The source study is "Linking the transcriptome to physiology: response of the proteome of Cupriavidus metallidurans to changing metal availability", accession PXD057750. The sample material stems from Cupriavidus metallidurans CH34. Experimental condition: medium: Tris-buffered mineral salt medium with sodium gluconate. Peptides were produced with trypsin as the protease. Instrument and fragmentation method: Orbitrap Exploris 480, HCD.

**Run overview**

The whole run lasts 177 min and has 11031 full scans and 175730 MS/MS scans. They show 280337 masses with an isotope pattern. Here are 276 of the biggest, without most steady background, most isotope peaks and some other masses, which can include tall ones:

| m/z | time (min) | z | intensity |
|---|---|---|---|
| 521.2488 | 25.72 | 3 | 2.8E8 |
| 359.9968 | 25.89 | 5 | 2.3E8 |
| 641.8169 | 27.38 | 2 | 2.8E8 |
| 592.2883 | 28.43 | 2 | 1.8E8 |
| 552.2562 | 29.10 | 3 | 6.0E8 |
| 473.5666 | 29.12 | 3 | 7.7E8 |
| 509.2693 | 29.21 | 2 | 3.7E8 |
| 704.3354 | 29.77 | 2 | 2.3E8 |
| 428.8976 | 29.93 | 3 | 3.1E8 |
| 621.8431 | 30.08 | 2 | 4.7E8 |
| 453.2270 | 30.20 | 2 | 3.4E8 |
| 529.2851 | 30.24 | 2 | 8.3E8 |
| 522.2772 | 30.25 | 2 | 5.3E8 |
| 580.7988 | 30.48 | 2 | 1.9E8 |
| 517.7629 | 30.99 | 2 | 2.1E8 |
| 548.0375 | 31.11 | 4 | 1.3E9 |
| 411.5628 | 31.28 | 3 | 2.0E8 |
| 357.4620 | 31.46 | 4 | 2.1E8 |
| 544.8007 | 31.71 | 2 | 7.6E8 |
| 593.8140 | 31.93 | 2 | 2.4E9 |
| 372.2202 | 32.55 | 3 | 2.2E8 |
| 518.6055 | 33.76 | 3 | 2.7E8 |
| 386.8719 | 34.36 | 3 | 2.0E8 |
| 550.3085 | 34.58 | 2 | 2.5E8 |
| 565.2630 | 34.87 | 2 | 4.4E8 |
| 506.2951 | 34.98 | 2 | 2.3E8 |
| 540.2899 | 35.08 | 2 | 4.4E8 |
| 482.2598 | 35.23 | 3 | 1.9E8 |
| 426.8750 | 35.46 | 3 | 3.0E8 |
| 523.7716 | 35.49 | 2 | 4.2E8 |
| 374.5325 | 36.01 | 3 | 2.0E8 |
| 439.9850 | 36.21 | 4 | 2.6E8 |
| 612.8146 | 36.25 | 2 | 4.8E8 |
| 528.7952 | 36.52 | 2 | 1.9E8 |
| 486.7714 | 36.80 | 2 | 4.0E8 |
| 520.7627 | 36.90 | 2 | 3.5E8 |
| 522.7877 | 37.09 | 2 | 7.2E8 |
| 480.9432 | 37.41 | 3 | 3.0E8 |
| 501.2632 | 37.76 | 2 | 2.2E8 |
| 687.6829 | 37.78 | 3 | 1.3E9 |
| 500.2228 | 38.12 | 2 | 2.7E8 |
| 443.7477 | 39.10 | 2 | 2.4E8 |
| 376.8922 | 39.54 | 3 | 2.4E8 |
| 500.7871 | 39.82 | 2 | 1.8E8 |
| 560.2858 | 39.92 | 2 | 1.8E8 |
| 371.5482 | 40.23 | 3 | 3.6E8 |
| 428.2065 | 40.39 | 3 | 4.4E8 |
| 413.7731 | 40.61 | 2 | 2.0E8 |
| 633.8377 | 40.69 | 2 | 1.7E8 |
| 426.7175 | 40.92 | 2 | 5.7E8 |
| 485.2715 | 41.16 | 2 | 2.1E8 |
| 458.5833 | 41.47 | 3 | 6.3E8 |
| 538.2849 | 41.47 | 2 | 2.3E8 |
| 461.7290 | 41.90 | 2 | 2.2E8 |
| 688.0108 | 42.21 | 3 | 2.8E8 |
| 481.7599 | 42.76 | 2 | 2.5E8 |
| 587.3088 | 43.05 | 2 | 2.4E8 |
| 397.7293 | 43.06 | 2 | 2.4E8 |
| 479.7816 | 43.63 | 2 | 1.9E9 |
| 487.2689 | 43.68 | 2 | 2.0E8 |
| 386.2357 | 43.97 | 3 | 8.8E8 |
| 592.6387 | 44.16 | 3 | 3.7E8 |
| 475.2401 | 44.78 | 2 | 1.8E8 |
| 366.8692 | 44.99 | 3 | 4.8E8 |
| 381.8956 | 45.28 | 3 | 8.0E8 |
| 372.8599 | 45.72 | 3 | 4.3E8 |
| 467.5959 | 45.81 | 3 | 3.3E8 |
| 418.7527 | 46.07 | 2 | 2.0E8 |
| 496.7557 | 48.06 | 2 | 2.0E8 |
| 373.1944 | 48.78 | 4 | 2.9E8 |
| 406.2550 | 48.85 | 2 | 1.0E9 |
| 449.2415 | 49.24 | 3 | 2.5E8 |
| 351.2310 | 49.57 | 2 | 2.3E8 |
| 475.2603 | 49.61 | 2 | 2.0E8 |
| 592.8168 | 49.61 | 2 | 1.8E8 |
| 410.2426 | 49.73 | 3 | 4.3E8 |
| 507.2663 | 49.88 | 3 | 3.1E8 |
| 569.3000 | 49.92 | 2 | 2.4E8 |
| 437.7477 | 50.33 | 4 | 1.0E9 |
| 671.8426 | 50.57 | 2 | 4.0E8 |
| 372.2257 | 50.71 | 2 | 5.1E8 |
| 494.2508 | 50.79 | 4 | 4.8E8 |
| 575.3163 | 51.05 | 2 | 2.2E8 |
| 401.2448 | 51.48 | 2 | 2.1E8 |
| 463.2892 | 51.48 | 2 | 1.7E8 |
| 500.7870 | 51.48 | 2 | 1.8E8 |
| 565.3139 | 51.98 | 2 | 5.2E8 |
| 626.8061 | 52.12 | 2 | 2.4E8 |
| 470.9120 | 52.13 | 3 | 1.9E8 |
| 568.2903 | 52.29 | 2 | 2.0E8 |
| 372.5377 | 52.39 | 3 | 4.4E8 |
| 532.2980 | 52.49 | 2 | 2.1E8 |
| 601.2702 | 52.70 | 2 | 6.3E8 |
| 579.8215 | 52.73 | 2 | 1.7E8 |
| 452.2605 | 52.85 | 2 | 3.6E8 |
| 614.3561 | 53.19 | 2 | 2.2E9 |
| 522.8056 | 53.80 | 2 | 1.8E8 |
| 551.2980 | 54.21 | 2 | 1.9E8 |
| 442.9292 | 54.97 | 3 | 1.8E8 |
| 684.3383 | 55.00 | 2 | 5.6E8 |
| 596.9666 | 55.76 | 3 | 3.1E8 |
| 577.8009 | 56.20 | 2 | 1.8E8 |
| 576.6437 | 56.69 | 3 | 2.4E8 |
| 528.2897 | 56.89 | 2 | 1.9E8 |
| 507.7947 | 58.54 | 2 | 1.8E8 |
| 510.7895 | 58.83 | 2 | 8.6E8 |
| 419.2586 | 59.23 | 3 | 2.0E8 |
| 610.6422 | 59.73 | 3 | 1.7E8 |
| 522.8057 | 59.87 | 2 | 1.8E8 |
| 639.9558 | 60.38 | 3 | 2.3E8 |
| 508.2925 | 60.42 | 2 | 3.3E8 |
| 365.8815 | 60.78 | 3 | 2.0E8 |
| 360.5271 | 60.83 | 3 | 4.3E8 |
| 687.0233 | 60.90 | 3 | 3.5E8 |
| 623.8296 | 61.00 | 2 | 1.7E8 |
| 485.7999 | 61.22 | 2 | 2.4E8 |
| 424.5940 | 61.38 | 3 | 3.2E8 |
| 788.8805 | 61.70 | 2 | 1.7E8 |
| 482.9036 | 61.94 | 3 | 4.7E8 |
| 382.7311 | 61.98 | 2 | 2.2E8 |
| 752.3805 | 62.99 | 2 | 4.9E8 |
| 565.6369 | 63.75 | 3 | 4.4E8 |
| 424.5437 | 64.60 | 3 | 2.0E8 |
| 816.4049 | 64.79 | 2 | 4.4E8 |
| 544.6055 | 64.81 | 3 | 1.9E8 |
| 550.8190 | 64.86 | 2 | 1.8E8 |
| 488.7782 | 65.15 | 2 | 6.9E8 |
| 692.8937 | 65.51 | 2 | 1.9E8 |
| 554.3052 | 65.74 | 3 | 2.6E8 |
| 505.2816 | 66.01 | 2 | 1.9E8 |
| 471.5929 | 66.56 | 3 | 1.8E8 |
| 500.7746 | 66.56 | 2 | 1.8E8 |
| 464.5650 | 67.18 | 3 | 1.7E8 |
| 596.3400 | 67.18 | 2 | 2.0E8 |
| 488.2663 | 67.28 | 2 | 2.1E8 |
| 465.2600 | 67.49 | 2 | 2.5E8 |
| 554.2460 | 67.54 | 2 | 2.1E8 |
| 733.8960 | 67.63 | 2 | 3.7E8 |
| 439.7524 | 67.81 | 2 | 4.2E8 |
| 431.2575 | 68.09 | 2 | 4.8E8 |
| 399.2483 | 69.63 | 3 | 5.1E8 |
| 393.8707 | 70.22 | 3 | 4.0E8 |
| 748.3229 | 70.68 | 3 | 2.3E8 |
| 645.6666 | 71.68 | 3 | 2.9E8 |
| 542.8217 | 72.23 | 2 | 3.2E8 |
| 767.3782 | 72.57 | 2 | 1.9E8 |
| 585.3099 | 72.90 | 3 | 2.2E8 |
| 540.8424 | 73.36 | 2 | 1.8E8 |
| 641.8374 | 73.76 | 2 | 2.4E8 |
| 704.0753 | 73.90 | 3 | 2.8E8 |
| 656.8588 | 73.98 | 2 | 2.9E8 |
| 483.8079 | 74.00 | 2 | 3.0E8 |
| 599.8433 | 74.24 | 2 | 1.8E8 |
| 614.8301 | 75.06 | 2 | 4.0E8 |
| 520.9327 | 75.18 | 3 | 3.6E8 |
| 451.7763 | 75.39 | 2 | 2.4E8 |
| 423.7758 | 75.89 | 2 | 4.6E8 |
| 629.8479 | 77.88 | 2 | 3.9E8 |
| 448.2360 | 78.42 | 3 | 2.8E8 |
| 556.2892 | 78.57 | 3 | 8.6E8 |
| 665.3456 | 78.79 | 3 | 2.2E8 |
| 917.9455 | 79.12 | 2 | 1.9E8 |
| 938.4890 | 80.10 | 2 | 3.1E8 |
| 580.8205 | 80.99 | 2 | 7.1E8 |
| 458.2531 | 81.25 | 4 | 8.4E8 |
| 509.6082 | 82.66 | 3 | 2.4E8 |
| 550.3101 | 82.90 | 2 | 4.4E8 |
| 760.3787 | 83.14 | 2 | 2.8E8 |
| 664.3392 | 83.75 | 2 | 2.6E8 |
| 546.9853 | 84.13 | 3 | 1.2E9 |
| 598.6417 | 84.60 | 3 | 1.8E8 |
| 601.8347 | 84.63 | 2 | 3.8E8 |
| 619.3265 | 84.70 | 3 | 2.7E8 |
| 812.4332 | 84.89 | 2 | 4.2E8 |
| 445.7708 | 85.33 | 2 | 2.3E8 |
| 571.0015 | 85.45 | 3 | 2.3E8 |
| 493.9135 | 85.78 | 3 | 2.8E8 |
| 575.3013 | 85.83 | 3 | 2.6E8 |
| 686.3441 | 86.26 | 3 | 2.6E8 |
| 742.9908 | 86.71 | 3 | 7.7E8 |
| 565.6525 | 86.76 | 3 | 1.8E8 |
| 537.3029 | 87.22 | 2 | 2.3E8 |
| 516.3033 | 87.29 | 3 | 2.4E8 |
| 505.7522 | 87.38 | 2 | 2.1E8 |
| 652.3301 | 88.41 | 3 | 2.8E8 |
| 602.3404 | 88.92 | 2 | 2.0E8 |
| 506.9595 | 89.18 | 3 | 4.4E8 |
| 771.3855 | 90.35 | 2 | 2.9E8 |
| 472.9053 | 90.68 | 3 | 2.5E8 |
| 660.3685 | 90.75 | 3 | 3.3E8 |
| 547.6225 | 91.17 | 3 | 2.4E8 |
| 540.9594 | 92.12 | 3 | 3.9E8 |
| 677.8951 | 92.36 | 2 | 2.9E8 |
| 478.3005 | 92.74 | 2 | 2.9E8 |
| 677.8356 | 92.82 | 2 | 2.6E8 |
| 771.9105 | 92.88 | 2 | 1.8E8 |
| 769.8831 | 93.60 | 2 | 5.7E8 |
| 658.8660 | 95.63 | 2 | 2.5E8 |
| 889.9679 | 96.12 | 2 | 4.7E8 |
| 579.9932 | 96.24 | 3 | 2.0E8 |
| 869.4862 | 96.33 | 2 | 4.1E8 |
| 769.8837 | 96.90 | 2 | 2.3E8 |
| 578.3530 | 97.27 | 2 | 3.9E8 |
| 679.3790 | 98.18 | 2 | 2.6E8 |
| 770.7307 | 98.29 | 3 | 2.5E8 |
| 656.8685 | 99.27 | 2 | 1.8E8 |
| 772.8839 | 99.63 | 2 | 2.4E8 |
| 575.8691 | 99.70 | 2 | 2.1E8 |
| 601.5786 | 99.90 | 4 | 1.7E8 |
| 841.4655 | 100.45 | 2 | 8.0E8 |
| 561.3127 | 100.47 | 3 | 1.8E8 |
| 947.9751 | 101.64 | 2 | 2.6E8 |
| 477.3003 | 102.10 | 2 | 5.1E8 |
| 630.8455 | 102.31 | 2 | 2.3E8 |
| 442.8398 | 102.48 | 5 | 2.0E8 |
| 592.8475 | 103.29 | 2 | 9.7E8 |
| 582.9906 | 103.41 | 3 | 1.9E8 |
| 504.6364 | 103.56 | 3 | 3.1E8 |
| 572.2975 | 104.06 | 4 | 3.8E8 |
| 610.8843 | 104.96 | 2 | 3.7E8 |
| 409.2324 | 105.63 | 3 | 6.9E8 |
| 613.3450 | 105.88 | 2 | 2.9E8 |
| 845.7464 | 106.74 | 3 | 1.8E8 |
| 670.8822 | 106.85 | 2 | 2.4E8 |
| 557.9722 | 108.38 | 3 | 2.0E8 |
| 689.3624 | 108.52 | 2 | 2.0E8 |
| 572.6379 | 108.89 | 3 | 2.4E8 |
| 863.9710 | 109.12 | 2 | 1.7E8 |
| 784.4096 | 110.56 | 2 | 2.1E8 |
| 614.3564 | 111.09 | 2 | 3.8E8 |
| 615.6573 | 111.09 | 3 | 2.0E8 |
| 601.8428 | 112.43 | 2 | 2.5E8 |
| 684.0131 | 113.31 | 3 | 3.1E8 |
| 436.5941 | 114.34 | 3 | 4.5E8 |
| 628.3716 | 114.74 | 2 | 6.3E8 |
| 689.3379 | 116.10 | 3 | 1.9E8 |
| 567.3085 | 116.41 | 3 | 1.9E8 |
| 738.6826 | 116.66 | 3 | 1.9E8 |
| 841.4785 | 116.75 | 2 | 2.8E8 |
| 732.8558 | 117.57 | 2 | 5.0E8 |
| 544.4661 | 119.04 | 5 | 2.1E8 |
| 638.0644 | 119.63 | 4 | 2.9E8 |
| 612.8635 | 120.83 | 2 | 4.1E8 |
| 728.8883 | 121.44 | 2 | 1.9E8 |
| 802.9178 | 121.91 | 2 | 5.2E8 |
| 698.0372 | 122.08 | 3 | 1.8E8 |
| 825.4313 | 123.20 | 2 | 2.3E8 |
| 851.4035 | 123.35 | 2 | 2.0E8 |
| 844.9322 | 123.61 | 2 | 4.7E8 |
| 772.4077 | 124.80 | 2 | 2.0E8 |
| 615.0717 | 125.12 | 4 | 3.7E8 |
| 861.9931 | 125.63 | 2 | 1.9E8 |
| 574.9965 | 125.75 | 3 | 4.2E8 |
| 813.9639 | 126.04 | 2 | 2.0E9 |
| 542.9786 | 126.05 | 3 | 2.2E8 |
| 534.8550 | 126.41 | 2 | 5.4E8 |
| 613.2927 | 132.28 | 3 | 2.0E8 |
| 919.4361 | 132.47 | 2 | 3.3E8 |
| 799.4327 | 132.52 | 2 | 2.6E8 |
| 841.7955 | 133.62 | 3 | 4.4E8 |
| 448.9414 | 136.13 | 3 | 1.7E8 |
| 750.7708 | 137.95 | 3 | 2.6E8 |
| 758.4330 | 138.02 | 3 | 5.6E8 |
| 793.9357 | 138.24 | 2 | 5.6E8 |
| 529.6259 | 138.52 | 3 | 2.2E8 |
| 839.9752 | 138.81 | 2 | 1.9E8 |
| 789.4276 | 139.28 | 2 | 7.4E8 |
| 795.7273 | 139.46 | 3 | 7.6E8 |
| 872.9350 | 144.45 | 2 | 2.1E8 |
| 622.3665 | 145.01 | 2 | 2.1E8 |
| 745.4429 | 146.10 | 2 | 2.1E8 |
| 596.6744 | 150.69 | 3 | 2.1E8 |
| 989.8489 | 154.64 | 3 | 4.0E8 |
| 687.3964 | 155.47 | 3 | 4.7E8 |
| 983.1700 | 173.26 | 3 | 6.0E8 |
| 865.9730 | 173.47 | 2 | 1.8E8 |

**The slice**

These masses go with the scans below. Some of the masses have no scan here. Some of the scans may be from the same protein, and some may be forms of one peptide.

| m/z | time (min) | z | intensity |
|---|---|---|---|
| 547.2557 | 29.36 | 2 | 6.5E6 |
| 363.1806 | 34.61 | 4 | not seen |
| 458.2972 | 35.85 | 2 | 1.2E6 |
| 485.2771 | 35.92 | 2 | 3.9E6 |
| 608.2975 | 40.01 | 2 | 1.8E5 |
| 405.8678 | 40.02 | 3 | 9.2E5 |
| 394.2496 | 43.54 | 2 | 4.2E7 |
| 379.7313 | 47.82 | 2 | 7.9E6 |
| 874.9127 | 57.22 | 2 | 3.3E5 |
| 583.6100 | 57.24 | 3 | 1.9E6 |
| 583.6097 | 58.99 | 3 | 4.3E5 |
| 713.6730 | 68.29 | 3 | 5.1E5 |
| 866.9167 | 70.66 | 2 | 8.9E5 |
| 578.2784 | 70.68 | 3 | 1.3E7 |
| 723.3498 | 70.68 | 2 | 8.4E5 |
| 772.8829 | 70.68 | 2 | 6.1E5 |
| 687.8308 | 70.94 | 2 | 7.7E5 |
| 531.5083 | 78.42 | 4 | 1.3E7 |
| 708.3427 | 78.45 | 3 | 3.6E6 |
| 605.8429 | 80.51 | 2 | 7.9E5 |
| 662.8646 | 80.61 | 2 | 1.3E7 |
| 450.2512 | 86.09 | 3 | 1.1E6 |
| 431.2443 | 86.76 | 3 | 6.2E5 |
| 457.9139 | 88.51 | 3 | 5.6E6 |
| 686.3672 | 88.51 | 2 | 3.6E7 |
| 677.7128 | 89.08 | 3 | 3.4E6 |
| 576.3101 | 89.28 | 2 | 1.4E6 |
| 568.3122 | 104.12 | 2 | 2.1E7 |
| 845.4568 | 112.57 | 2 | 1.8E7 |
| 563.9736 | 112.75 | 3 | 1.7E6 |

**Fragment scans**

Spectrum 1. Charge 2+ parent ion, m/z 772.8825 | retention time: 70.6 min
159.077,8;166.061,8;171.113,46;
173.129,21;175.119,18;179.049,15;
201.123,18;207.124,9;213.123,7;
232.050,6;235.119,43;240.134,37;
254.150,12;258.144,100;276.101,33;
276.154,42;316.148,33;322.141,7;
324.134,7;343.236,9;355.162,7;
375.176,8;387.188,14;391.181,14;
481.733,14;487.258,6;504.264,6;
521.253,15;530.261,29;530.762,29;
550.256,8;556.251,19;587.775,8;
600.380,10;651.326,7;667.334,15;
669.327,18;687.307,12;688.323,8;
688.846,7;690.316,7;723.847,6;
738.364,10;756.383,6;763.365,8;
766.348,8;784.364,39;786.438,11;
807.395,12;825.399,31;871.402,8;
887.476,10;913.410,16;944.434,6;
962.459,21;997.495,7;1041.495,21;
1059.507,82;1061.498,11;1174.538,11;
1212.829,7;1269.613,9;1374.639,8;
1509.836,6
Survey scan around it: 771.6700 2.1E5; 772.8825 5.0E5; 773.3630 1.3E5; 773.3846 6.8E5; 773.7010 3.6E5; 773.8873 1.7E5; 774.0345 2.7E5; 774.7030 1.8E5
Fragment annotation:
mz,ion
276.154,y2
391.181,y3
504.264,y4
667.334,y5
738.364,y6
825.399,y7
962.459,y8
481.733,y8²⁺
1059.507,y9
530.261,y9²⁺
1174.538,y10
587.775,y10²⁺
1374.639,y12
171.113,b2
258.144,b3
807.395,b8
1041.495,b10
521.253,b10²⁺
1269.613,b12
944.434,y8-H2O
240.134,b3-H2O
159.077,internal-AS
173.129,internal-SL-CO
201.123,internal-SL
207.124,internal-PH-CO
235.119,internal-PH
316.148,internal-SLD
322.141,internal-SAY
387.188,internal-ASLD
556.251,internal-PHSAY
530.762,y9²⁺ isotope
Assignment: VASLDPHSAYLDEK
Conf.: secure
Not ruled out: n/a

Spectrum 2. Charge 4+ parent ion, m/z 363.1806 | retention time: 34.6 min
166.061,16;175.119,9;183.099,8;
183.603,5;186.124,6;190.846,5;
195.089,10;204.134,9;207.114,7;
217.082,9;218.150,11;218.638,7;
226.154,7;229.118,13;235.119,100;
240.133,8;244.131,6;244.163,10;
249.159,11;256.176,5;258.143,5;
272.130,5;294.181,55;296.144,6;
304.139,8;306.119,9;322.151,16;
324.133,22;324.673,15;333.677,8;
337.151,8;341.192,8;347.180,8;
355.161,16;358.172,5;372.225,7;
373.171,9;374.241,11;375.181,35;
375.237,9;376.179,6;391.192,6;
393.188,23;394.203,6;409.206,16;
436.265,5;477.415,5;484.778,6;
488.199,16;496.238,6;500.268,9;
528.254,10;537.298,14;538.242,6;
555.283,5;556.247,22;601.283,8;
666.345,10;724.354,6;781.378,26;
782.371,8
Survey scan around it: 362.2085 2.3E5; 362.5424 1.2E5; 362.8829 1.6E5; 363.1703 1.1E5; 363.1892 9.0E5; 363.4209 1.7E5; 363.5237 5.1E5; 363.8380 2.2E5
Fragment annotation:
mz,ion
294.181,y2
409.206,y3
537.298,y4
666.345,y5
333.677,y5²⁺
781.378,y6
391.192,y6²⁺
235.119,b2
322.151,b3
393.188,b4
556.247,b5
324.673,y5-H2O²⁺
304.139,b3-H2O
375.181,b4-H2O
538.242,b5-H2O
528.254,a5
229.118,internal-LD
240.133,internal-EK-H2O
244.131,internal-KD
258.143,internal-EK
355.161,internal-DEK-H2O
373.171,internal-DEK
488.199,internal-DEKD
Assignment: PHSAYLDEKDFK
Conf.: secure
Not ruled out: n/a

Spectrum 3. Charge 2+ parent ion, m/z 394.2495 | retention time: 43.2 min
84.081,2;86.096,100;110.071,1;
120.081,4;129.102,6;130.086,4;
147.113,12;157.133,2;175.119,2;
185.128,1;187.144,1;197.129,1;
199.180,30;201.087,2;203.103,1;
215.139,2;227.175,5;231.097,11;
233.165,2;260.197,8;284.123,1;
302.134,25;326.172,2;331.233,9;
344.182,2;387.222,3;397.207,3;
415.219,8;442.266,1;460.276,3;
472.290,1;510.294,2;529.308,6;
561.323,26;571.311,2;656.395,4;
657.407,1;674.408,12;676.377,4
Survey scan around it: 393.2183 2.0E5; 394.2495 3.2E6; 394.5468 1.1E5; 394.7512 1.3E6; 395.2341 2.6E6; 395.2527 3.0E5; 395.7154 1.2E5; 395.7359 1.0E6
Fragment annotation:
mz,ion
147.113,y1
260.197,y2
331.233,y3
460.276,y4
561.323,y5
674.408,y6
227.175,b2
129.102,y1-H2O
130.086,y1-NH3
442.266,y4-H2O
656.395,y6-H2O
510.294,b5-H2O
199.180,a2
157.133,internal-AI-CO
185.128,internal-AI
187.144,internal-LT-CO
197.129,internal-LT-H2O
201.087,internal-EA
203.103,internal-TE-CO
215.139,internal-LT
231.097,internal-TE
284.123,internal-TEA-H2O
302.134,internal-TEA
326.172,internal-LTE-H2O
344.182,internal-LTE
415.219,internal-LTEA
84.081,imm(K-NH3)
86.096,imm(L/I)
Assignment: LLTEAIK
Conf.: secure
Not ruled out: n/a

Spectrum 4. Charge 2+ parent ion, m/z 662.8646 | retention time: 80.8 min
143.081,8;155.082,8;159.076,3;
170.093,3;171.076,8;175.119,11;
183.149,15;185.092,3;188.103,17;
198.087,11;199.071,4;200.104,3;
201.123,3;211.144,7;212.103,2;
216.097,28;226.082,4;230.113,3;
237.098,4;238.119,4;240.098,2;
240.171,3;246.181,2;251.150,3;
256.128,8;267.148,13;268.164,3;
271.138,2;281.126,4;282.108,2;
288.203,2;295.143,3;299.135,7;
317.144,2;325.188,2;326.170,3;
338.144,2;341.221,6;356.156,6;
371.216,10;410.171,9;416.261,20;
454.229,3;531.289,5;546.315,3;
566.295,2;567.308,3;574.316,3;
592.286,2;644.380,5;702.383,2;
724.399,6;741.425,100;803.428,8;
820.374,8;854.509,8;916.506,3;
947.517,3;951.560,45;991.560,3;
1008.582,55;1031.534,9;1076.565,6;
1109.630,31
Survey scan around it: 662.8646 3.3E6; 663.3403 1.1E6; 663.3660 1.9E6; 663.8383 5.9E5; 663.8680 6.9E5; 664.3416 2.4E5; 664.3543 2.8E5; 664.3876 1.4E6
Fragment annotation:
mz,ion
175.119,y1
288.203,y2
416.261,y3
531.289,y4
741.425,y6
371.216,y6²⁺
854.509,y7
951.560,y8
1008.582,y9
1109.630,y10
216.097,b2
317.144,b3
724.399,y6-NH3
991.560,y9-NH3
546.315,y10-H2O²⁺
198.087,b2-H2O
199.071,b2-NH3
299.135,b3-H2O
356.156,b4-H2O
566.295,b6-H2O
188.103,a2
155.082,internal-GP
159.076,internal-TG
183.149,internal-PL-CO
211.144,internal-PL
238.119,internal-TGP-H2O
256.128,internal-TGP
268.164,internal-GPL
326.170,internal-PLD
454.229,internal-PLDQ
Assignment: NTTGPLPLDQLR
Conf.: secure
Not ruled out: n/a

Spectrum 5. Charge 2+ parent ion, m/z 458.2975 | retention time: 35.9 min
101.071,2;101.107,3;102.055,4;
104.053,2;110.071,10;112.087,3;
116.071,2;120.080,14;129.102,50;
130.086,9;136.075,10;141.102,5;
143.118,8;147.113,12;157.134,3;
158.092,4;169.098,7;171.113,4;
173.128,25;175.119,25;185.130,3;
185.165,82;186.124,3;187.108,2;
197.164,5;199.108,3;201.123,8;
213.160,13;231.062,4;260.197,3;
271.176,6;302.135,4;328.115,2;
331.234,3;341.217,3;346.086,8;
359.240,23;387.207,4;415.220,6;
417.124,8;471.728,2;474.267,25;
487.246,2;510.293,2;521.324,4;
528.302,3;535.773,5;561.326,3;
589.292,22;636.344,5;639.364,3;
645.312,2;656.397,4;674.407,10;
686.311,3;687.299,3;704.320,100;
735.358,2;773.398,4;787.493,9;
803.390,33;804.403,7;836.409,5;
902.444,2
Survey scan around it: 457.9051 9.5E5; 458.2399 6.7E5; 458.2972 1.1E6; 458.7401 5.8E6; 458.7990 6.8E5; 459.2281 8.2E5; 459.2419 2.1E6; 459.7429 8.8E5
Against scan 3, the neutral mass is about 128.10 Da heavier. The peaks in common include scan 3's y1, y2, y3, y5 and y6.
Fragment annotation:
mz,ion
147.113,y1
260.197,y2
331.234,y3
561.326,y5
674.407,y6
787.493,y7
656.397,b6
129.102,y1-H2O
130.086,y1-NH3
639.364,b6-NH3
101.107,a1
102.055,imm(E)
Assignment: KLLTEAIK
Conf.: probable
Not ruled out: n/a
Likely also present: LVDDDALR (2+), giving y1 175.119, b2 213.160, y3 359.240, y4 474.267, y5 589.292, y6 704.320, y7 803.390

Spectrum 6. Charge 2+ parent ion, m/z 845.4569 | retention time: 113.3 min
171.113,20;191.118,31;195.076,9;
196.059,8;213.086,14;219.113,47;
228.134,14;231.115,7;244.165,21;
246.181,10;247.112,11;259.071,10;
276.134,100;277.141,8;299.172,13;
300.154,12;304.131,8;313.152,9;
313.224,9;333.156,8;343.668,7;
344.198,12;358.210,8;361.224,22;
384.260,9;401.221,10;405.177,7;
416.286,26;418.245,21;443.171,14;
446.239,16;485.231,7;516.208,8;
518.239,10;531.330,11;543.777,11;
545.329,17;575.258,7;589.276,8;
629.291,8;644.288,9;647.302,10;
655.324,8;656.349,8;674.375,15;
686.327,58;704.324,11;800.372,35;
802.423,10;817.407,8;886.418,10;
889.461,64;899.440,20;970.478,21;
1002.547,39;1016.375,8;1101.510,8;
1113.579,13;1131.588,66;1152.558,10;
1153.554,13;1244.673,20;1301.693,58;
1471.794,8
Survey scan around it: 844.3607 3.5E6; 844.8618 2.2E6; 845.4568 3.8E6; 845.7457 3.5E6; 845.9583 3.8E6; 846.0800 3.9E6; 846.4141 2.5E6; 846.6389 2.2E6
Fragment annotation:
mz,ion
246.181,y2
416.286,y4
545.329,y5
674.375,y6
802.423,y7
889.461,y8
1002.547,y9
1131.588,y10
1244.673,y11
1301.693,y12
1471.794,y14
219.113,b2
276.134,b3
446.239,b5
1113.579,y10-H2O
191.118,a2
418.245,a5
171.113,internal-GL
228.134,internal-GLG
299.172,internal-AGLG
300.154,internal-GIE
Assignment: FAGLGIEISQEEGLVK
Conf.: secure
Not ruled out: n/a
Likely also present: AAPDGYTIGISTVSTMAVNPAC(cam)NPK (3+), giving y2 244.165, y3 358.210, y4 518.239, y5 589.276, y6 686.327, y7 800.372, y8 899.440, y9 970.478, y10 1101.510

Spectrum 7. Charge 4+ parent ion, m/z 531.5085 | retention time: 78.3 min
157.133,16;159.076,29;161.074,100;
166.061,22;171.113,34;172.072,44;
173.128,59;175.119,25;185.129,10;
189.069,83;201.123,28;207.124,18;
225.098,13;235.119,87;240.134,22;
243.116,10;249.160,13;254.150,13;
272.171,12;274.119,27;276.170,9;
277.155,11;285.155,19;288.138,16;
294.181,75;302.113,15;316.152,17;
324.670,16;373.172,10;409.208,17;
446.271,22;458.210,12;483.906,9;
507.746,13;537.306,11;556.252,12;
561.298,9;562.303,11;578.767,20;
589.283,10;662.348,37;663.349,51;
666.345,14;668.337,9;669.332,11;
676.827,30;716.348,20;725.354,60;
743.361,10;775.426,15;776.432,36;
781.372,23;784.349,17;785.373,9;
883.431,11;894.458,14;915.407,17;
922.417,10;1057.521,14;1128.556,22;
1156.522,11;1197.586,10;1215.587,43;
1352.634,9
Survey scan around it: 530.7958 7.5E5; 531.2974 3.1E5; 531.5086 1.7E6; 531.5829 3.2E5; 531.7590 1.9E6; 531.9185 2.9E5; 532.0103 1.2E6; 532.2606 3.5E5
Compared with scan 2, this peptide measures about 673.31 Da heavier. Recurring here: that scan's y2, y3, y4, y5 and y6.
Fragment annotation:
mz,ion
294.181,y2
409.208,y3
537.306,y4
666.345,y5
781.372,y6
894.458,y7
1057.521,y8
1128.556,y9
1215.587,y10
676.827,y11²⁺
725.354,y12²⁺
483.906,y12³⁺
189.069,b2
288.138,b3
276.170,y2-H2O
277.155,y2-NH3
324.670,y5-H2O²⁺
1197.586,y10-H2O
716.348,y12-H2O²⁺
161.074,a2
159.076,internal-AS
171.113,internal-VA
173.128,internal-SL-CO
201.123,internal-SL
207.124,internal-PH-CO
225.098,internal-HS
235.119,internal-PH
316.152,internal-SLD
373.172,internal-DEK
556.252,internal-PHSAY
669.332,internal-PHSAYL
Assignment: GMVASLDPHSAYLDEKDFK
Conf.: secure
Not ruled out: n/a

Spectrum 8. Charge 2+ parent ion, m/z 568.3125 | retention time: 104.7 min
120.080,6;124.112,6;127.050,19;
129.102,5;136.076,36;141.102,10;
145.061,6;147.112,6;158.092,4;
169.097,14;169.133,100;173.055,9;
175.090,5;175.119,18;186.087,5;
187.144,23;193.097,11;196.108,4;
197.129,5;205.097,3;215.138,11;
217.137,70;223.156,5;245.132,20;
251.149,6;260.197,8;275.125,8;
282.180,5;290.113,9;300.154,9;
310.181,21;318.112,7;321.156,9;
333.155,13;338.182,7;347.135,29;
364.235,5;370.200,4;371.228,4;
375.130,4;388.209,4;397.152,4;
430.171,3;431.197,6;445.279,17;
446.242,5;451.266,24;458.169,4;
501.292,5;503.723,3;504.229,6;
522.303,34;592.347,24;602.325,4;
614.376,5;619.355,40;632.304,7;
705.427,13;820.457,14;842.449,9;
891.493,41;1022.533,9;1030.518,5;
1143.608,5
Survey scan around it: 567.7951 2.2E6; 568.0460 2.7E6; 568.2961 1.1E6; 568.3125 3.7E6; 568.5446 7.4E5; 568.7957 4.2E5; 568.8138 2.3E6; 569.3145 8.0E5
Fragment annotation:
mz,ion
147.112,y1
260.197,y2
445.279,y4
592.347,y5
705.427,y6
820.457,y7
891.493,y8
1022.533,y9
245.132,b2
431.197,b4
129.102,y1-H2O
371.228,y3-NH3
217.137,a2
300.154,internal-ADI
318.112,internal-MAD
333.155,internal-FGQ
446.242,internal-IFGQ
120.080,imm(F)
Assignment: LMADIFGQIK
Conf.: secure
Not ruled out: n/a

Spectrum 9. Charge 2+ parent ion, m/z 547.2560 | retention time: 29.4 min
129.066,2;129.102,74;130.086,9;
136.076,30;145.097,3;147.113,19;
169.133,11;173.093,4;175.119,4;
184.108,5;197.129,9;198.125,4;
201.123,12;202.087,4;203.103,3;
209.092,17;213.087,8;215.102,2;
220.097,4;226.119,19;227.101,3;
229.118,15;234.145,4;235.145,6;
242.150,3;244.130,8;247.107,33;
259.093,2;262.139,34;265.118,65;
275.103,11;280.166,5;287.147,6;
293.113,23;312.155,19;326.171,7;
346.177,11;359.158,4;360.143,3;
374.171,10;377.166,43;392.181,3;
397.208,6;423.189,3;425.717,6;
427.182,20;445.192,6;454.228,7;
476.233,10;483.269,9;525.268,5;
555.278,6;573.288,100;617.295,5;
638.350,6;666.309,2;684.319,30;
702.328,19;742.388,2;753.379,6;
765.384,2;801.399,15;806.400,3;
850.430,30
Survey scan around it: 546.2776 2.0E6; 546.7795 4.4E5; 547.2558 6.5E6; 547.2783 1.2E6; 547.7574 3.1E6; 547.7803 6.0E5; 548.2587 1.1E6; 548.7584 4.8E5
Fragment annotation:
mz,ion
147.113,y1
262.139,y2
377.166,y3
476.233,y4
573.288,y5
287.147,y5²⁺
702.328,y6
801.399,y7
293.113,b2
392.181,b3
129.102,y1-H2O
130.086,y1-NH3
244.130,y2-H2O
359.158,y3-H2O
360.143,y3-NH3
555.278,y5-H2O
684.319,y6-H2O
275.103,b2-H2O
374.171,b3-H2O
265.118,a2
169.133,internal-PV-CO
197.129,internal-PV
201.123,internal-VE-CO
209.092,internal-EP-H2O
215.102,internal-VD
227.101,internal-EP
229.118,internal-VE
312.155,internal-PVD
326.171,internal-VEP
427.182,internal-PVDD
136.076,imm(Y)
Assignment: EYVEPVDDK
Conf.: secure
Not ruled out: n/a

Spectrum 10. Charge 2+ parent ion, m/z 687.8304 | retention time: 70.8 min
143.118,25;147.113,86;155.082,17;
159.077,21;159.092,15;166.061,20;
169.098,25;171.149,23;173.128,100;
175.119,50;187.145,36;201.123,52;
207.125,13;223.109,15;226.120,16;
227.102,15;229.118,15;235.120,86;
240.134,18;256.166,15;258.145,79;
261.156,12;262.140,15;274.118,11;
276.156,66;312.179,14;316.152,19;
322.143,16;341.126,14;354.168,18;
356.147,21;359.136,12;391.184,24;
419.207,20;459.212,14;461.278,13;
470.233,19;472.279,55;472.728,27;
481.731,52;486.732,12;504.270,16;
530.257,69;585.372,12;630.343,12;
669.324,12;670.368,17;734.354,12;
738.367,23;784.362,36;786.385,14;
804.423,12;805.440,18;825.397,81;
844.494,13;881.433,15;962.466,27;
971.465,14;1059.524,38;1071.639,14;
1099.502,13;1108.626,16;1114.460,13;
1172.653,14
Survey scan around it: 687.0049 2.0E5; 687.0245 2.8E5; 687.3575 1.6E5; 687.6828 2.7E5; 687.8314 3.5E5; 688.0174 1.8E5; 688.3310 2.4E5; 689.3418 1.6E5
Against scan 1, this peptide measures about 170.10 Da lighter. Shared peaks include that scan's y3, y4, y6, y7, y8, y8²⁺, y9 and y9²⁺. Shifted by that mass: scan 1's b12 to 1099.502 (b10 here).
Fragment annotation:
mz,ion
147.113,y1
276.156,y2
391.184,y3
504.270,y4
738.367,y6
825.397,y7
962.466,y8
481.731,y8²⁺
1059.524,y9
530.257,y9²⁺
201.123,b2
316.152,b3
1099.502,b10
258.145,y2-H2O
472.728,y8-H2O²⁺
173.128,a2
159.077,internal-SA
207.125,internal-PH-CO
229.118,internal-LD
235.120,internal-PH
Assignment: SLDPHSAYLDEK
Conf.: secure
Not ruled out: n/a

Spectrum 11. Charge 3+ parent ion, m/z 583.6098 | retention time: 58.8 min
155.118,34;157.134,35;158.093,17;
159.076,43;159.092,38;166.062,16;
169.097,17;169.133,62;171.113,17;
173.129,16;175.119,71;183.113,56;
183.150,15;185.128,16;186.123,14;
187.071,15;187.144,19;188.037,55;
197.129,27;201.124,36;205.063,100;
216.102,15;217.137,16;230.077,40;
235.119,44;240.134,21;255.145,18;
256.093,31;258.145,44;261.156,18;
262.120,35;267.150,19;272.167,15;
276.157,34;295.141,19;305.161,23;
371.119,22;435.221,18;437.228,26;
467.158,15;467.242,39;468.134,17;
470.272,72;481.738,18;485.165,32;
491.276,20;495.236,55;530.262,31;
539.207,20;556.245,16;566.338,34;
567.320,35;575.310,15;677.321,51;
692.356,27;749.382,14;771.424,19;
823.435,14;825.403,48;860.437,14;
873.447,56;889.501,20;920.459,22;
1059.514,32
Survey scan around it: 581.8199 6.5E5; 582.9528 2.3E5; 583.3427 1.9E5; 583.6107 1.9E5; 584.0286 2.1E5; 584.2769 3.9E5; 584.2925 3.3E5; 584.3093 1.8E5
Compared with scan 1, the neutral mass is about 204.06 Da heavier. Recurring here: scan 1's y2, y7, y8²⁺, y9 and y9²⁺.
Fragment annotation:
mz,ion
276.157,y2
825.403,y7
481.738,y8²⁺
1059.514,y9
530.262,y9²⁺
205.063,b2
258.145,y2-H2O
240.134,b3-CH4SO
Assignment: GM(ox)VASLDPHSAYLDEK
Conf.: probable
Not ruled out: n/a

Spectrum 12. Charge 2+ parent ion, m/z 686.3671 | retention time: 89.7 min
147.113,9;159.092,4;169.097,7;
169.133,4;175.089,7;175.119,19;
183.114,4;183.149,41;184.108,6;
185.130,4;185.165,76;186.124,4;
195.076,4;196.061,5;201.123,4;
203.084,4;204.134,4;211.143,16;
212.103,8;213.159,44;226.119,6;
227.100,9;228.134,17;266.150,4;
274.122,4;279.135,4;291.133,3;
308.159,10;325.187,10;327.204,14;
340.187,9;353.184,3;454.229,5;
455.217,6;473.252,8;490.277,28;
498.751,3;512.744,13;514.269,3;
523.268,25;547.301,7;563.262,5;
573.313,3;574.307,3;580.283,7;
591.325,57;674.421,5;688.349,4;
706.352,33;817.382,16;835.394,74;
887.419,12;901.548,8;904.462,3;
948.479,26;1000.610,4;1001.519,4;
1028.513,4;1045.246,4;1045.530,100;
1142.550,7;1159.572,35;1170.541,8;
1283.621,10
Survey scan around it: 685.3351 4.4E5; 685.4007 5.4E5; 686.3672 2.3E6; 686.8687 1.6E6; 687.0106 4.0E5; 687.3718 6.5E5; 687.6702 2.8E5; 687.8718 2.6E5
Fragment annotation:
mz,ion
175.119,y1
490.277,y4
591.325,y5
706.352,y6
835.394,y7
948.479,y8
1045.530,y9
523.268,y9²⁺
1159.572,y10
213.159,b2
327.204,b3
473.252,y4-NH3
573.313,y5-H2O
817.382,y7-H2O
1028.513,y9-NH3
514.269,y9-H2O²⁺
1142.550,y10-NH3
185.165,a2
169.097,internal-PA
183.149,internal-PI-CO
184.108,internal-NP-CO
211.143,internal-PI
212.103,internal-NP
228.134,internal-IN
325.187,internal-INP
340.187,internal-PIE
454.229,internal-NPIE
455.217,internal-PIED
Assignment: VINPIEDTPAFR
Conf.: secure
Not ruled out: n/a

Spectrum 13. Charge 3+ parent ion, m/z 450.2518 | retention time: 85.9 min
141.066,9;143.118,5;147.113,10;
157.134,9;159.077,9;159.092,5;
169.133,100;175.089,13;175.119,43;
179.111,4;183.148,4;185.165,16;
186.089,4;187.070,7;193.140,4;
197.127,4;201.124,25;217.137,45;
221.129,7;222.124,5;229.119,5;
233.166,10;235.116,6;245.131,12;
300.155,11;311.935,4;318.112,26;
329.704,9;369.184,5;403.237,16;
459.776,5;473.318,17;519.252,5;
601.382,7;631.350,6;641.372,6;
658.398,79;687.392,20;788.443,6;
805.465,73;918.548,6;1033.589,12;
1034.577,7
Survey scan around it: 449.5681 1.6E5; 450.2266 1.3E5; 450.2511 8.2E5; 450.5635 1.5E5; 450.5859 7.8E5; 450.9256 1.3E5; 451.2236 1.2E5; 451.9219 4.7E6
Against scan 8, the neutral mass is about 213.12 Da heavier. Recurring here: that scan's b2. Moved by the same mass: that scan's y2 to 473.318 (y3 here), y4 to 658.398 (y5 here), y5 to 805.465 (y6 here), y6 to 918.548 (y7 here), y7 to 1033.589 (y8 here).
Fragment annotation:
mz,ion
175.119,y1
473.318,y3
601.382,y4
658.398,y5
329.704,y5²⁺
805.465,y6
403.237,y6²⁺
918.548,y7
459.776,y7²⁺
1033.589,y8
245.131,b2
641.372,y5-NH3
788.443,y6-NH3
217.137,a2
159.077,internal-AD-CO
187.070,internal-AD
201.124,internal-DI-CO
229.119,internal-DI
300.155,internal-ADI
318.112,internal-MAD
Assignment: LMADIFGQIK(cam)R
Conf.: favoured
Not ruled out: n/a

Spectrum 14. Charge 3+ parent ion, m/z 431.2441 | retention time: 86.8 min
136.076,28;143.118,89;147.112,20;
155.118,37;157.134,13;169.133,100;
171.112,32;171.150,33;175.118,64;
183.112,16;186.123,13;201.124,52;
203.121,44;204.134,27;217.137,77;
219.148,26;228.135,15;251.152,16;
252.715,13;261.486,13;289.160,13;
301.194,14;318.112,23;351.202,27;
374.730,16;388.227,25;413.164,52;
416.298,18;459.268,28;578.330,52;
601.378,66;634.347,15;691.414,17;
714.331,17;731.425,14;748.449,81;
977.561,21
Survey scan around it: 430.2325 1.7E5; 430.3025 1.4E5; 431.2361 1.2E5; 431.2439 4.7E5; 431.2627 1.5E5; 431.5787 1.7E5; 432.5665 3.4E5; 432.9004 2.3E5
Compared with scan 8, this peptide measures about 156.10 Da heavier. Moved by the same mass: scan 8's y2 to 416.298 (y3 here), y4 to 601.378 (y5 here), y5 to 748.449 (y6 here).
Fragment annotation:
mz,ion
175.118,y1
416.298,y3
601.378,y5
301.194,y5²⁺
748.449,y6
374.730,y6²⁺
731.425,y6-NH3
217.137,a2
318.112,internal-MAD
Assignment: LMADIFGQIKR
Conf.: favoured
Not ruled out: n/a

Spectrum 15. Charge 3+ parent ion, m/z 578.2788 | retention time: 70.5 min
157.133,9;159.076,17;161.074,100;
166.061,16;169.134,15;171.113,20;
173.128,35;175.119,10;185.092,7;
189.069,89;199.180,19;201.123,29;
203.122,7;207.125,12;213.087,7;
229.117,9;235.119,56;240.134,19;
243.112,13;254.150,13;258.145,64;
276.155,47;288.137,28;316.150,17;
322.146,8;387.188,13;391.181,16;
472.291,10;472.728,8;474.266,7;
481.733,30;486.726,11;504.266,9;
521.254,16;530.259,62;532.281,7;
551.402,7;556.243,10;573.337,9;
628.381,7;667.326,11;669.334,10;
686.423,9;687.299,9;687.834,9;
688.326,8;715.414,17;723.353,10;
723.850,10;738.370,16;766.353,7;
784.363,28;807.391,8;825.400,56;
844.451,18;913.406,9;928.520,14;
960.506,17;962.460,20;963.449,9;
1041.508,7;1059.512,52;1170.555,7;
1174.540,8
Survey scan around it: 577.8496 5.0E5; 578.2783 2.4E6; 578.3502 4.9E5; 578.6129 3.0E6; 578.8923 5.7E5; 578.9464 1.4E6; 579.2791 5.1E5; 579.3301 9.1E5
Against scan 11, the neutral mass is about 15.99 Da lighter. Shared peaks include scan 11's y2, y7, y8²⁺, y9 and y9²⁺. Shifted by that mass: scan 11's b2 to 189.069.
Fragment annotation:
mz,ion
276.155,y2
391.181,y3
504.266,y4
667.326,y5
738.370,y6
825.400,y7
962.460,y8
481.733,y8²⁺
1059.512,y9
530.259,y9²⁺
1174.540,y10
687.834,y12²⁺
723.353,y13²⁺
189.069,b2
288.137,b3
258.145,y2-H2O
807.391,y7-H2O
472.728,y8-H2O²⁺
1041.508,y9-H2O
521.254,y9-H2O²⁺
161.074,a2
159.076,internal-AS
171.113,internal-VA
173.128,internal-SL-CO
185.092,internal-DP-CO
201.123,internal-SL
207.125,internal-PH-CO
213.087,internal-DP
229.117,internal-LD
235.119,internal-PH
316.150,internal-SLD
387.188,internal-ASLD
669.334,internal-PHSAYL
723.850,y13²⁺ isotope
Assignment: GMVASLDPHSAYLDEK
Conf.: secure
Not ruled out: n/a
Likely also present: IINQLVLEGR (2+), giving y1 175.119, y4 474.266, y5 573.337, y6 686.423, y8 928.520

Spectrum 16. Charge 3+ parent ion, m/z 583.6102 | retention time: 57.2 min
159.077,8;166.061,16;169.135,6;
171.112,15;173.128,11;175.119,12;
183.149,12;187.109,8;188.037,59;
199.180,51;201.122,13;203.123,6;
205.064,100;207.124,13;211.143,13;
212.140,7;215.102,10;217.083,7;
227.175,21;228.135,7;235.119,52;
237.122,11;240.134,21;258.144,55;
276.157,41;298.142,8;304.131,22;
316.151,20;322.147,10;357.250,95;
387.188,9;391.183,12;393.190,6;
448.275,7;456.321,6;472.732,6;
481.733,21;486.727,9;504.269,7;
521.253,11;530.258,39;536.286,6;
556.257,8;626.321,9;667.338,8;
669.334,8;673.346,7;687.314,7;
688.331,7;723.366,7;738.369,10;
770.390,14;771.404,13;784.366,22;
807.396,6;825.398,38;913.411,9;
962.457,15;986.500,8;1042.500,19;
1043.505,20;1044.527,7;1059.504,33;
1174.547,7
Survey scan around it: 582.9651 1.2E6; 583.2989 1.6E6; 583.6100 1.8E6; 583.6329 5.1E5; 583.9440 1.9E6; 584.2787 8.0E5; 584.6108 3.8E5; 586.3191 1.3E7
Same precursor as scan 11, but 2 min earlier. The peaks in common include that scan's b2, y2, y7, y8²⁺, y9 and y9²⁺.
Fragment annotation:
mz,ion
276.157,y2
391.183,y3
504.269,y4
667.338,y5
738.369,y6
825.398,y7
962.457,y8
481.733,y8²⁺
1059.504,y9
530.258,y9²⁺
1174.547,y10
205.064,b2
304.131,b3
258.144,y2-H2O
807.396,y7-H2O
472.732,y8-H2O²⁺
1042.500,y9-NH3
521.253,y9-H2O²⁺
240.134,b3-CH4SO
723.366,b8-CH4SO
298.142,internal-SLD-H2O
316.151,internal-SLD
387.188,internal-ASLD
393.190,internal-PHSA
669.334,internal-PHSAYL
1043.505,y9-NH3 isotope
Assignment: GM(ox)VASLDPHSAYLDEK
Conf.: secure
Not ruled out: n/a

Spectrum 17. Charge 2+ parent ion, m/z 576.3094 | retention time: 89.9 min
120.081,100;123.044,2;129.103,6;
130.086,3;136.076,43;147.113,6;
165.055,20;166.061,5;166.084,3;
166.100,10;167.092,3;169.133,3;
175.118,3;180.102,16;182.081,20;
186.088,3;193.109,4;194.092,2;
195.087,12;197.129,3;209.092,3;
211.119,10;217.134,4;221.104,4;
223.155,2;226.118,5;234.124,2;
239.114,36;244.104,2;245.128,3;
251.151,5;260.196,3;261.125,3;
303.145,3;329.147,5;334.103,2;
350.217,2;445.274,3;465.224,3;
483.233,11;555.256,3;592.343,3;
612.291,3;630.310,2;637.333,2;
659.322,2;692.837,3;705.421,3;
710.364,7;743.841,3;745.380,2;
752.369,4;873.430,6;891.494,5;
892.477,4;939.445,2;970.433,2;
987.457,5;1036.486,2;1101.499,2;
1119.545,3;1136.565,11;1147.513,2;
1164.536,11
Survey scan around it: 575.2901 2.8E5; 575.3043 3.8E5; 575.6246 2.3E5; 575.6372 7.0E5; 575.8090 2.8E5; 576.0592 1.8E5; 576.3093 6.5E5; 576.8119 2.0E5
Against scan 8, the neutral mass is about 15.99 Da heavier. The peaks in common include scan 8's y1, y2, y4, y5, y6 and y8. Shifted by that mass: scan 8's b2 to 261.125.
Fragment annotation:
mz,ion
147.113,y1
260.196,y2
445.274,y4
592.343,y5
705.421,y6
891.494,y8
261.125,b2
129.103,y1-H2O
130.086,y1-NH3
197.129,b2-CH4SO
334.103,internal-M(ox)AD
120.081,imm(F)
Assignment: LM(ox)ADIFGQIK
Conf.: secure
Not ruled out: n/a

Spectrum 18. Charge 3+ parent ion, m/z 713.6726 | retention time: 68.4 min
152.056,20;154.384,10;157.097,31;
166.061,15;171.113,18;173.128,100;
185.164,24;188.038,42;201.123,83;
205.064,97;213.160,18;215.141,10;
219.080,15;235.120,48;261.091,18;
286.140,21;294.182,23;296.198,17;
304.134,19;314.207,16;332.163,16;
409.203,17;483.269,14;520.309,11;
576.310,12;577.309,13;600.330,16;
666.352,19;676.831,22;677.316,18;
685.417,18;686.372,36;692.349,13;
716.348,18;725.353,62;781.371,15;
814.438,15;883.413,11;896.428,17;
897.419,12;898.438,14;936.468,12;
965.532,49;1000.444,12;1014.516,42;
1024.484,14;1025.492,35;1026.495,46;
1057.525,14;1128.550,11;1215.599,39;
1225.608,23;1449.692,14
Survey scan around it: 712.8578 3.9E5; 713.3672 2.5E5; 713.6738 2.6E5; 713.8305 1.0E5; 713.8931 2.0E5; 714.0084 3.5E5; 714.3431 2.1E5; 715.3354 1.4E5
Against scan 7, the neutral mass is about 15.99 Da heavier. Recurring here: scan 7's y3, y5, y6, y8, y9, y10, y11²⁺ and y12²⁺. Moved by the same mass: that scan's b2 to 205.064, b3 to 304.134.
Fragment annotation:
mz,ion
294.182,y2
409.203,y3
666.352,y5
781.371,y6
1057.525,y8
1128.550,y9
1215.599,y10
676.831,y11²⁺
1449.692,y12
725.353,y12²⁺
205.064,b2
304.134,b3
716.348,y12-H2O²⁺
Assignment: GM(ox)VASLDPHSAYLDEKDFK
Conf.: secure
Not ruled out: n/a

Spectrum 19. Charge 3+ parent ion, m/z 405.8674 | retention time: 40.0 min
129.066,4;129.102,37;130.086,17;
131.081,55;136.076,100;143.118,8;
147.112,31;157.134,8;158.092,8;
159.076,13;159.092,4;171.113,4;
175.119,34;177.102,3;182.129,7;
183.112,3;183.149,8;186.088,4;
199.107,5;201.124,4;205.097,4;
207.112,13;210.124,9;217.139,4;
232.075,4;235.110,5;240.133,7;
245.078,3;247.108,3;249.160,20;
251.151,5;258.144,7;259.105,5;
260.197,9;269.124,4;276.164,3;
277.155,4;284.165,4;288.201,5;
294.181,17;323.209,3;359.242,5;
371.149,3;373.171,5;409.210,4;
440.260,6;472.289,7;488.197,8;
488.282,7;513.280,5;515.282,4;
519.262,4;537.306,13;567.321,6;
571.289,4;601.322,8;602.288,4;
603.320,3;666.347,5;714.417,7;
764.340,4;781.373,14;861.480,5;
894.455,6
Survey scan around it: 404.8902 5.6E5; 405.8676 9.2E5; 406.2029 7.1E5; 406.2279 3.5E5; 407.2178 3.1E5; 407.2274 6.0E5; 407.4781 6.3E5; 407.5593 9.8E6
Against scan 2, this peptide measures about 234.11 Da lighter. The peaks in common include scan 2's y2, y3, y4, y5 and y6. Moved by the same mass: that scan's b4 to 159.076 (b2 here).
Fragment annotation:
mz,ion
147.112,y1
294.181,y2
409.210,y3
537.306,y4
666.347,y5
781.373,y6
894.455,y7
159.076,b2
129.102,y1-H2O
130.086,y1-NH3
277.155,y2-NH3
764.340,y6-NH3
131.081,a2
207.112,internal-AY-CO
235.110,internal-AY
240.133,internal-EK-H2O
245.078,internal-DE
258.144,internal-EK
373.171,internal-DEK
488.197,internal-DEKD
136.076,imm(Y)
Assignment: SAYLDEKDFK
Conf.: secure
Not ruled out: n/a

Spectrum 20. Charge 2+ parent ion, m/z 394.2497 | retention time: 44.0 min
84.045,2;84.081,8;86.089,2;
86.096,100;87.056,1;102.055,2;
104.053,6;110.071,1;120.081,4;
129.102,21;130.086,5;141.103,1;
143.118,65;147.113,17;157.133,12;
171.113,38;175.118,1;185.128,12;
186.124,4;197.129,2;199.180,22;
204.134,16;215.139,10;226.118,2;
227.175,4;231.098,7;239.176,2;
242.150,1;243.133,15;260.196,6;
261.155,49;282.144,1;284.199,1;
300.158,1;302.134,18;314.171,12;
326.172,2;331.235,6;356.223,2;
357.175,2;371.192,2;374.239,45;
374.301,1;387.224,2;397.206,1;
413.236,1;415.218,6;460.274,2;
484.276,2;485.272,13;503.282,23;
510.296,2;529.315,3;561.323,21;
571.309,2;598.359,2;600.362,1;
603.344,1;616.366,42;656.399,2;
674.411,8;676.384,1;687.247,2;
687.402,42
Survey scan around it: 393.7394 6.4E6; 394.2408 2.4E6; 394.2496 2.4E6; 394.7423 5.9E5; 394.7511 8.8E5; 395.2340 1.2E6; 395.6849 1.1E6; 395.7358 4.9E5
Same precursor as scan 3. Shared peaks include scan 3's b2, y1, y2, y3, y4, y5 and y6.
Fragment annotation:
mz,ion
147.113,y1
260.196,y2
331.235,y3
460.274,y4
561.323,y5
674.411,y6
227.175,b2
129.102,y1-H2O
130.086,y1-NH3
656.399,y6-H2O
510.296,b5-H2O
199.180,a2
302.134,internal-TEA
314.171,internal-EAI
415.218,internal-LTEA
84.045,imm(E-H2O)
84.081,imm(K-NH3)
86.096,imm(L/I)
102.055,imm(E)
Assignment: LLTEAIK
Conf.: secure
Not ruled out: n/a
Likely also present: VALELGGK (2+), giving b2 171.113, y2 204.134, y3 261.155, b3 284.199, y4 374.239, b4 413.236, y5 503.282, y6 616.366, y7 687.402

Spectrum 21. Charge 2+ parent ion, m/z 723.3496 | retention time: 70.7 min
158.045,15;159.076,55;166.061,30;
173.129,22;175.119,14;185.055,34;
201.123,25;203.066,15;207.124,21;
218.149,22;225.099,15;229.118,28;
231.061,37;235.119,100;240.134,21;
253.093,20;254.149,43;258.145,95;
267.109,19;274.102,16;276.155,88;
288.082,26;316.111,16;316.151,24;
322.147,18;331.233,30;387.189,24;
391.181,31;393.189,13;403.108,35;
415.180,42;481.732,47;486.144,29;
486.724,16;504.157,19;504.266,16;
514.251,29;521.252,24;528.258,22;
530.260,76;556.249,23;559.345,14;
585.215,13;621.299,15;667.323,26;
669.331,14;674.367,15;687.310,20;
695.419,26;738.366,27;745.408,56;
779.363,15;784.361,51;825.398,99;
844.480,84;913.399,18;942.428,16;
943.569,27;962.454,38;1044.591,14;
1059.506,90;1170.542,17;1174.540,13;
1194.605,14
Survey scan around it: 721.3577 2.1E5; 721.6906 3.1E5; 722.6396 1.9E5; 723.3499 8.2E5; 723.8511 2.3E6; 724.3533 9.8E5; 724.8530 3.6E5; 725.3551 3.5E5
Compared with scan 10, this peptide measures about 71.04 Da heavier. The peaks in common include scan 10's y3, y4, y6, y7, y8, y8²⁺, y9 and y9²⁺. Shifted by that mass: that scan's b3 to 387.189 (b4 here), b10 to 1170.542 (b11 here).
Fragment annotation:
mz,ion
276.155,y2
391.181,y3
504.266,y4
667.323,y5
738.366,y6
825.398,y7
962.454,y8
481.732,y8²⁺
1059.506,y9
530.260,y9²⁺
1174.540,y10
159.076,b2
387.189,b4
621.299,b6
779.363,b8
942.428,b9
528.258,b10²⁺
1170.542,b11
258.145,y2-H2O
521.252,y9-H2O²⁺
254.149,b3-H2O
173.129,internal-SL-CO
201.123,internal-SL
207.124,internal-PH-CO
225.099,internal-HS
229.118,internal-LD
235.119,internal-PH
316.151,internal-SLD
393.189,internal-PHSA
556.249,internal-PHSAY
669.331,internal-PHSAYL
Assignment: ASLDPHSAYLDEK
Conf.: secure
Not ruled out: n/a

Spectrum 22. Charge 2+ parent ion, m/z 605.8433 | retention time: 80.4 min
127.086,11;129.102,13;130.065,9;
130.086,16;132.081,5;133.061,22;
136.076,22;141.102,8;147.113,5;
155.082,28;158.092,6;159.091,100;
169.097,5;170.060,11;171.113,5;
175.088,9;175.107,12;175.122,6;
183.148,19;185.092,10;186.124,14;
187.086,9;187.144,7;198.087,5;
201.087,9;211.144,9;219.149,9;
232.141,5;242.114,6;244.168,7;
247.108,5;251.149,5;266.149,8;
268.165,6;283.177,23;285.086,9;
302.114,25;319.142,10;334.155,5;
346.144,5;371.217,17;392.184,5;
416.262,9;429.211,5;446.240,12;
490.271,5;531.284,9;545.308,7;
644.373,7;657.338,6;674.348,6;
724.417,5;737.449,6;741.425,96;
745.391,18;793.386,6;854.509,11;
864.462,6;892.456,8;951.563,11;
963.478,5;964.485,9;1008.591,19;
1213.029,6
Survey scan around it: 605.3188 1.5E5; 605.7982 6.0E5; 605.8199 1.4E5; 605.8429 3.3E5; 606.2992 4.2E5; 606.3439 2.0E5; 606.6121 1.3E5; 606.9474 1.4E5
Against scan 4, the neutral mass is about 114.04 Da lighter. Recurring here: scan 4's y1, y3, y4, y6, y6²⁺, y7, y8 and y9.
Fragment annotation:
mz,ion
175.122,y1
416.262,y3
531.284,y4
644.373,y5
741.425,y6
371.217,y6²⁺
854.509,y7
951.563,y8
1008.591,y9
158.092,y1-NH3
185.092,b2-H2O
242.114,b3-H2O
175.107,a2
268.165,internal-GPL
Assignment: TTGPLPLDQLR
Conf.: secure
Not ruled out: n/a

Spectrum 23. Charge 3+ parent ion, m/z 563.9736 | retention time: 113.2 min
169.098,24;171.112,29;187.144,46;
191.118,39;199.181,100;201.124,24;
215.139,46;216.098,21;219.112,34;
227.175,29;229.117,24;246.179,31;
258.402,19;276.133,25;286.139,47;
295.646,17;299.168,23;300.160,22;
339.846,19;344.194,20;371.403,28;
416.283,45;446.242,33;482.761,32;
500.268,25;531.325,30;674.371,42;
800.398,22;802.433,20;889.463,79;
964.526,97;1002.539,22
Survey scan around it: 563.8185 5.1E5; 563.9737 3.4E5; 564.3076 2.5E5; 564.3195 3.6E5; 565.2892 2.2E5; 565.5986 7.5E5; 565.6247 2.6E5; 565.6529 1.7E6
Same neutral mass as scan 6, in a different charge state and at about the same time. Recurring here: that scan's b3, b5, y2, y4, y6, y7, y8 and y9.
Fragment annotation:
mz,ion
246.179,y2
416.283,y4
674.371,y6
802.433,y7
889.463,y8
1002.539,y9
219.112,b2
276.133,b3
446.242,b5
191.118,a2
299.168,internal-AGLG
Assignment: FAGLGIEISQEEGLVK
Conf.: secure
Not ruled out: n/a

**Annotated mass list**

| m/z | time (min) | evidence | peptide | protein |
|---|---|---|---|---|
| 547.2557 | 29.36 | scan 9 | EYVEPVDDK | ctpA |
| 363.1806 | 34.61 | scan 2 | PHSAYLDEKDFK | ctpA |
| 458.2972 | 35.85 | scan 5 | KLLTEAIK | ctpA |
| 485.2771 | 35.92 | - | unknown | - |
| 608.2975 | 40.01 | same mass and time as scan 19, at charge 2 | SAYLDEKDFK | ctpA |
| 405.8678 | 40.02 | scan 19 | SAYLDEKDFK | ctpA |
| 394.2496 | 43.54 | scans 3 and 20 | LLTEAIK | ctpA |
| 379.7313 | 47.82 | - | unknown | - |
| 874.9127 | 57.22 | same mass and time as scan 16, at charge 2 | GM(ox)VASLDPHSAYLDEK | ctpA |
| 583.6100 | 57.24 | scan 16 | GM(ox)VASLDPHSAYLDEK | ctpA |
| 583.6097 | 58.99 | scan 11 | GM(ox)VASLDPHSAYLDEK | ctpA |
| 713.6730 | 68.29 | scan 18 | GM(ox)VASLDPHSAYLDEKDFK | ctpA |
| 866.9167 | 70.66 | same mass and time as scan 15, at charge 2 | GMVASLDPHSAYLDEK | ctpA |
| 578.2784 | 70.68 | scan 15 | GMVASLDPHSAYLDEK | ctpA |
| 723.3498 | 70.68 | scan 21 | ASLDPHSAYLDEK | ctpA |
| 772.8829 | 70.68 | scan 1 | VASLDPHSAYLDEK | ctpA |
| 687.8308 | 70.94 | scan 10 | SLDPHSAYLDEK | ctpA |
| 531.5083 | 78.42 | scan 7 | GMVASLDPHSAYLDEKDFK | ctpA |
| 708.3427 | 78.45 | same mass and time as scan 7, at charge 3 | GMVASLDPHSAYLDEKDFK | ctpA |
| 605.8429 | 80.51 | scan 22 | TTGPLPLDQLR | ctpA |
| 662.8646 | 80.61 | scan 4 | NTTGPLPLDQLR | ctpA |
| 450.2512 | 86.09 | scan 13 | LMADIFGQIK(cam)R (uncertain) | ctpA, if the peptide is right |
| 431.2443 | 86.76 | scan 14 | LMADIFGQIKR (uncertain) | ctpA, if the peptide is right |
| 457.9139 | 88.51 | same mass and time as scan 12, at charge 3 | VINPIEDTPAFR | ctpA |
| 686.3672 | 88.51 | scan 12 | VINPIEDTPAFR | ctpA |
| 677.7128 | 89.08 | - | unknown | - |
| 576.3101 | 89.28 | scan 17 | LM(ox)ADIFGQIK | ctpA |
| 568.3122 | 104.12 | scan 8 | LMADIFGQIK | ctpA |
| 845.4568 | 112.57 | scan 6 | FAGLGIEISQEEGLVK | ctpA |
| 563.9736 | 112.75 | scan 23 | FAGLGIEISQEEGLVK | ctpA |

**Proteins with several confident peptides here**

- Scans 1, 2, 3, 4, 5, 6, 7, 8, 9, 10, 11, 12, 15, 16, 17, 18, 19, 20, 21, 22 and 23: 15 peptides of C-terminal processing peptidase (ctpA, Q1LRU0). These scans cover residues 31-52, 54-89 and 99-126 of its 535 residues. Scans 13 and 14 may belong here too.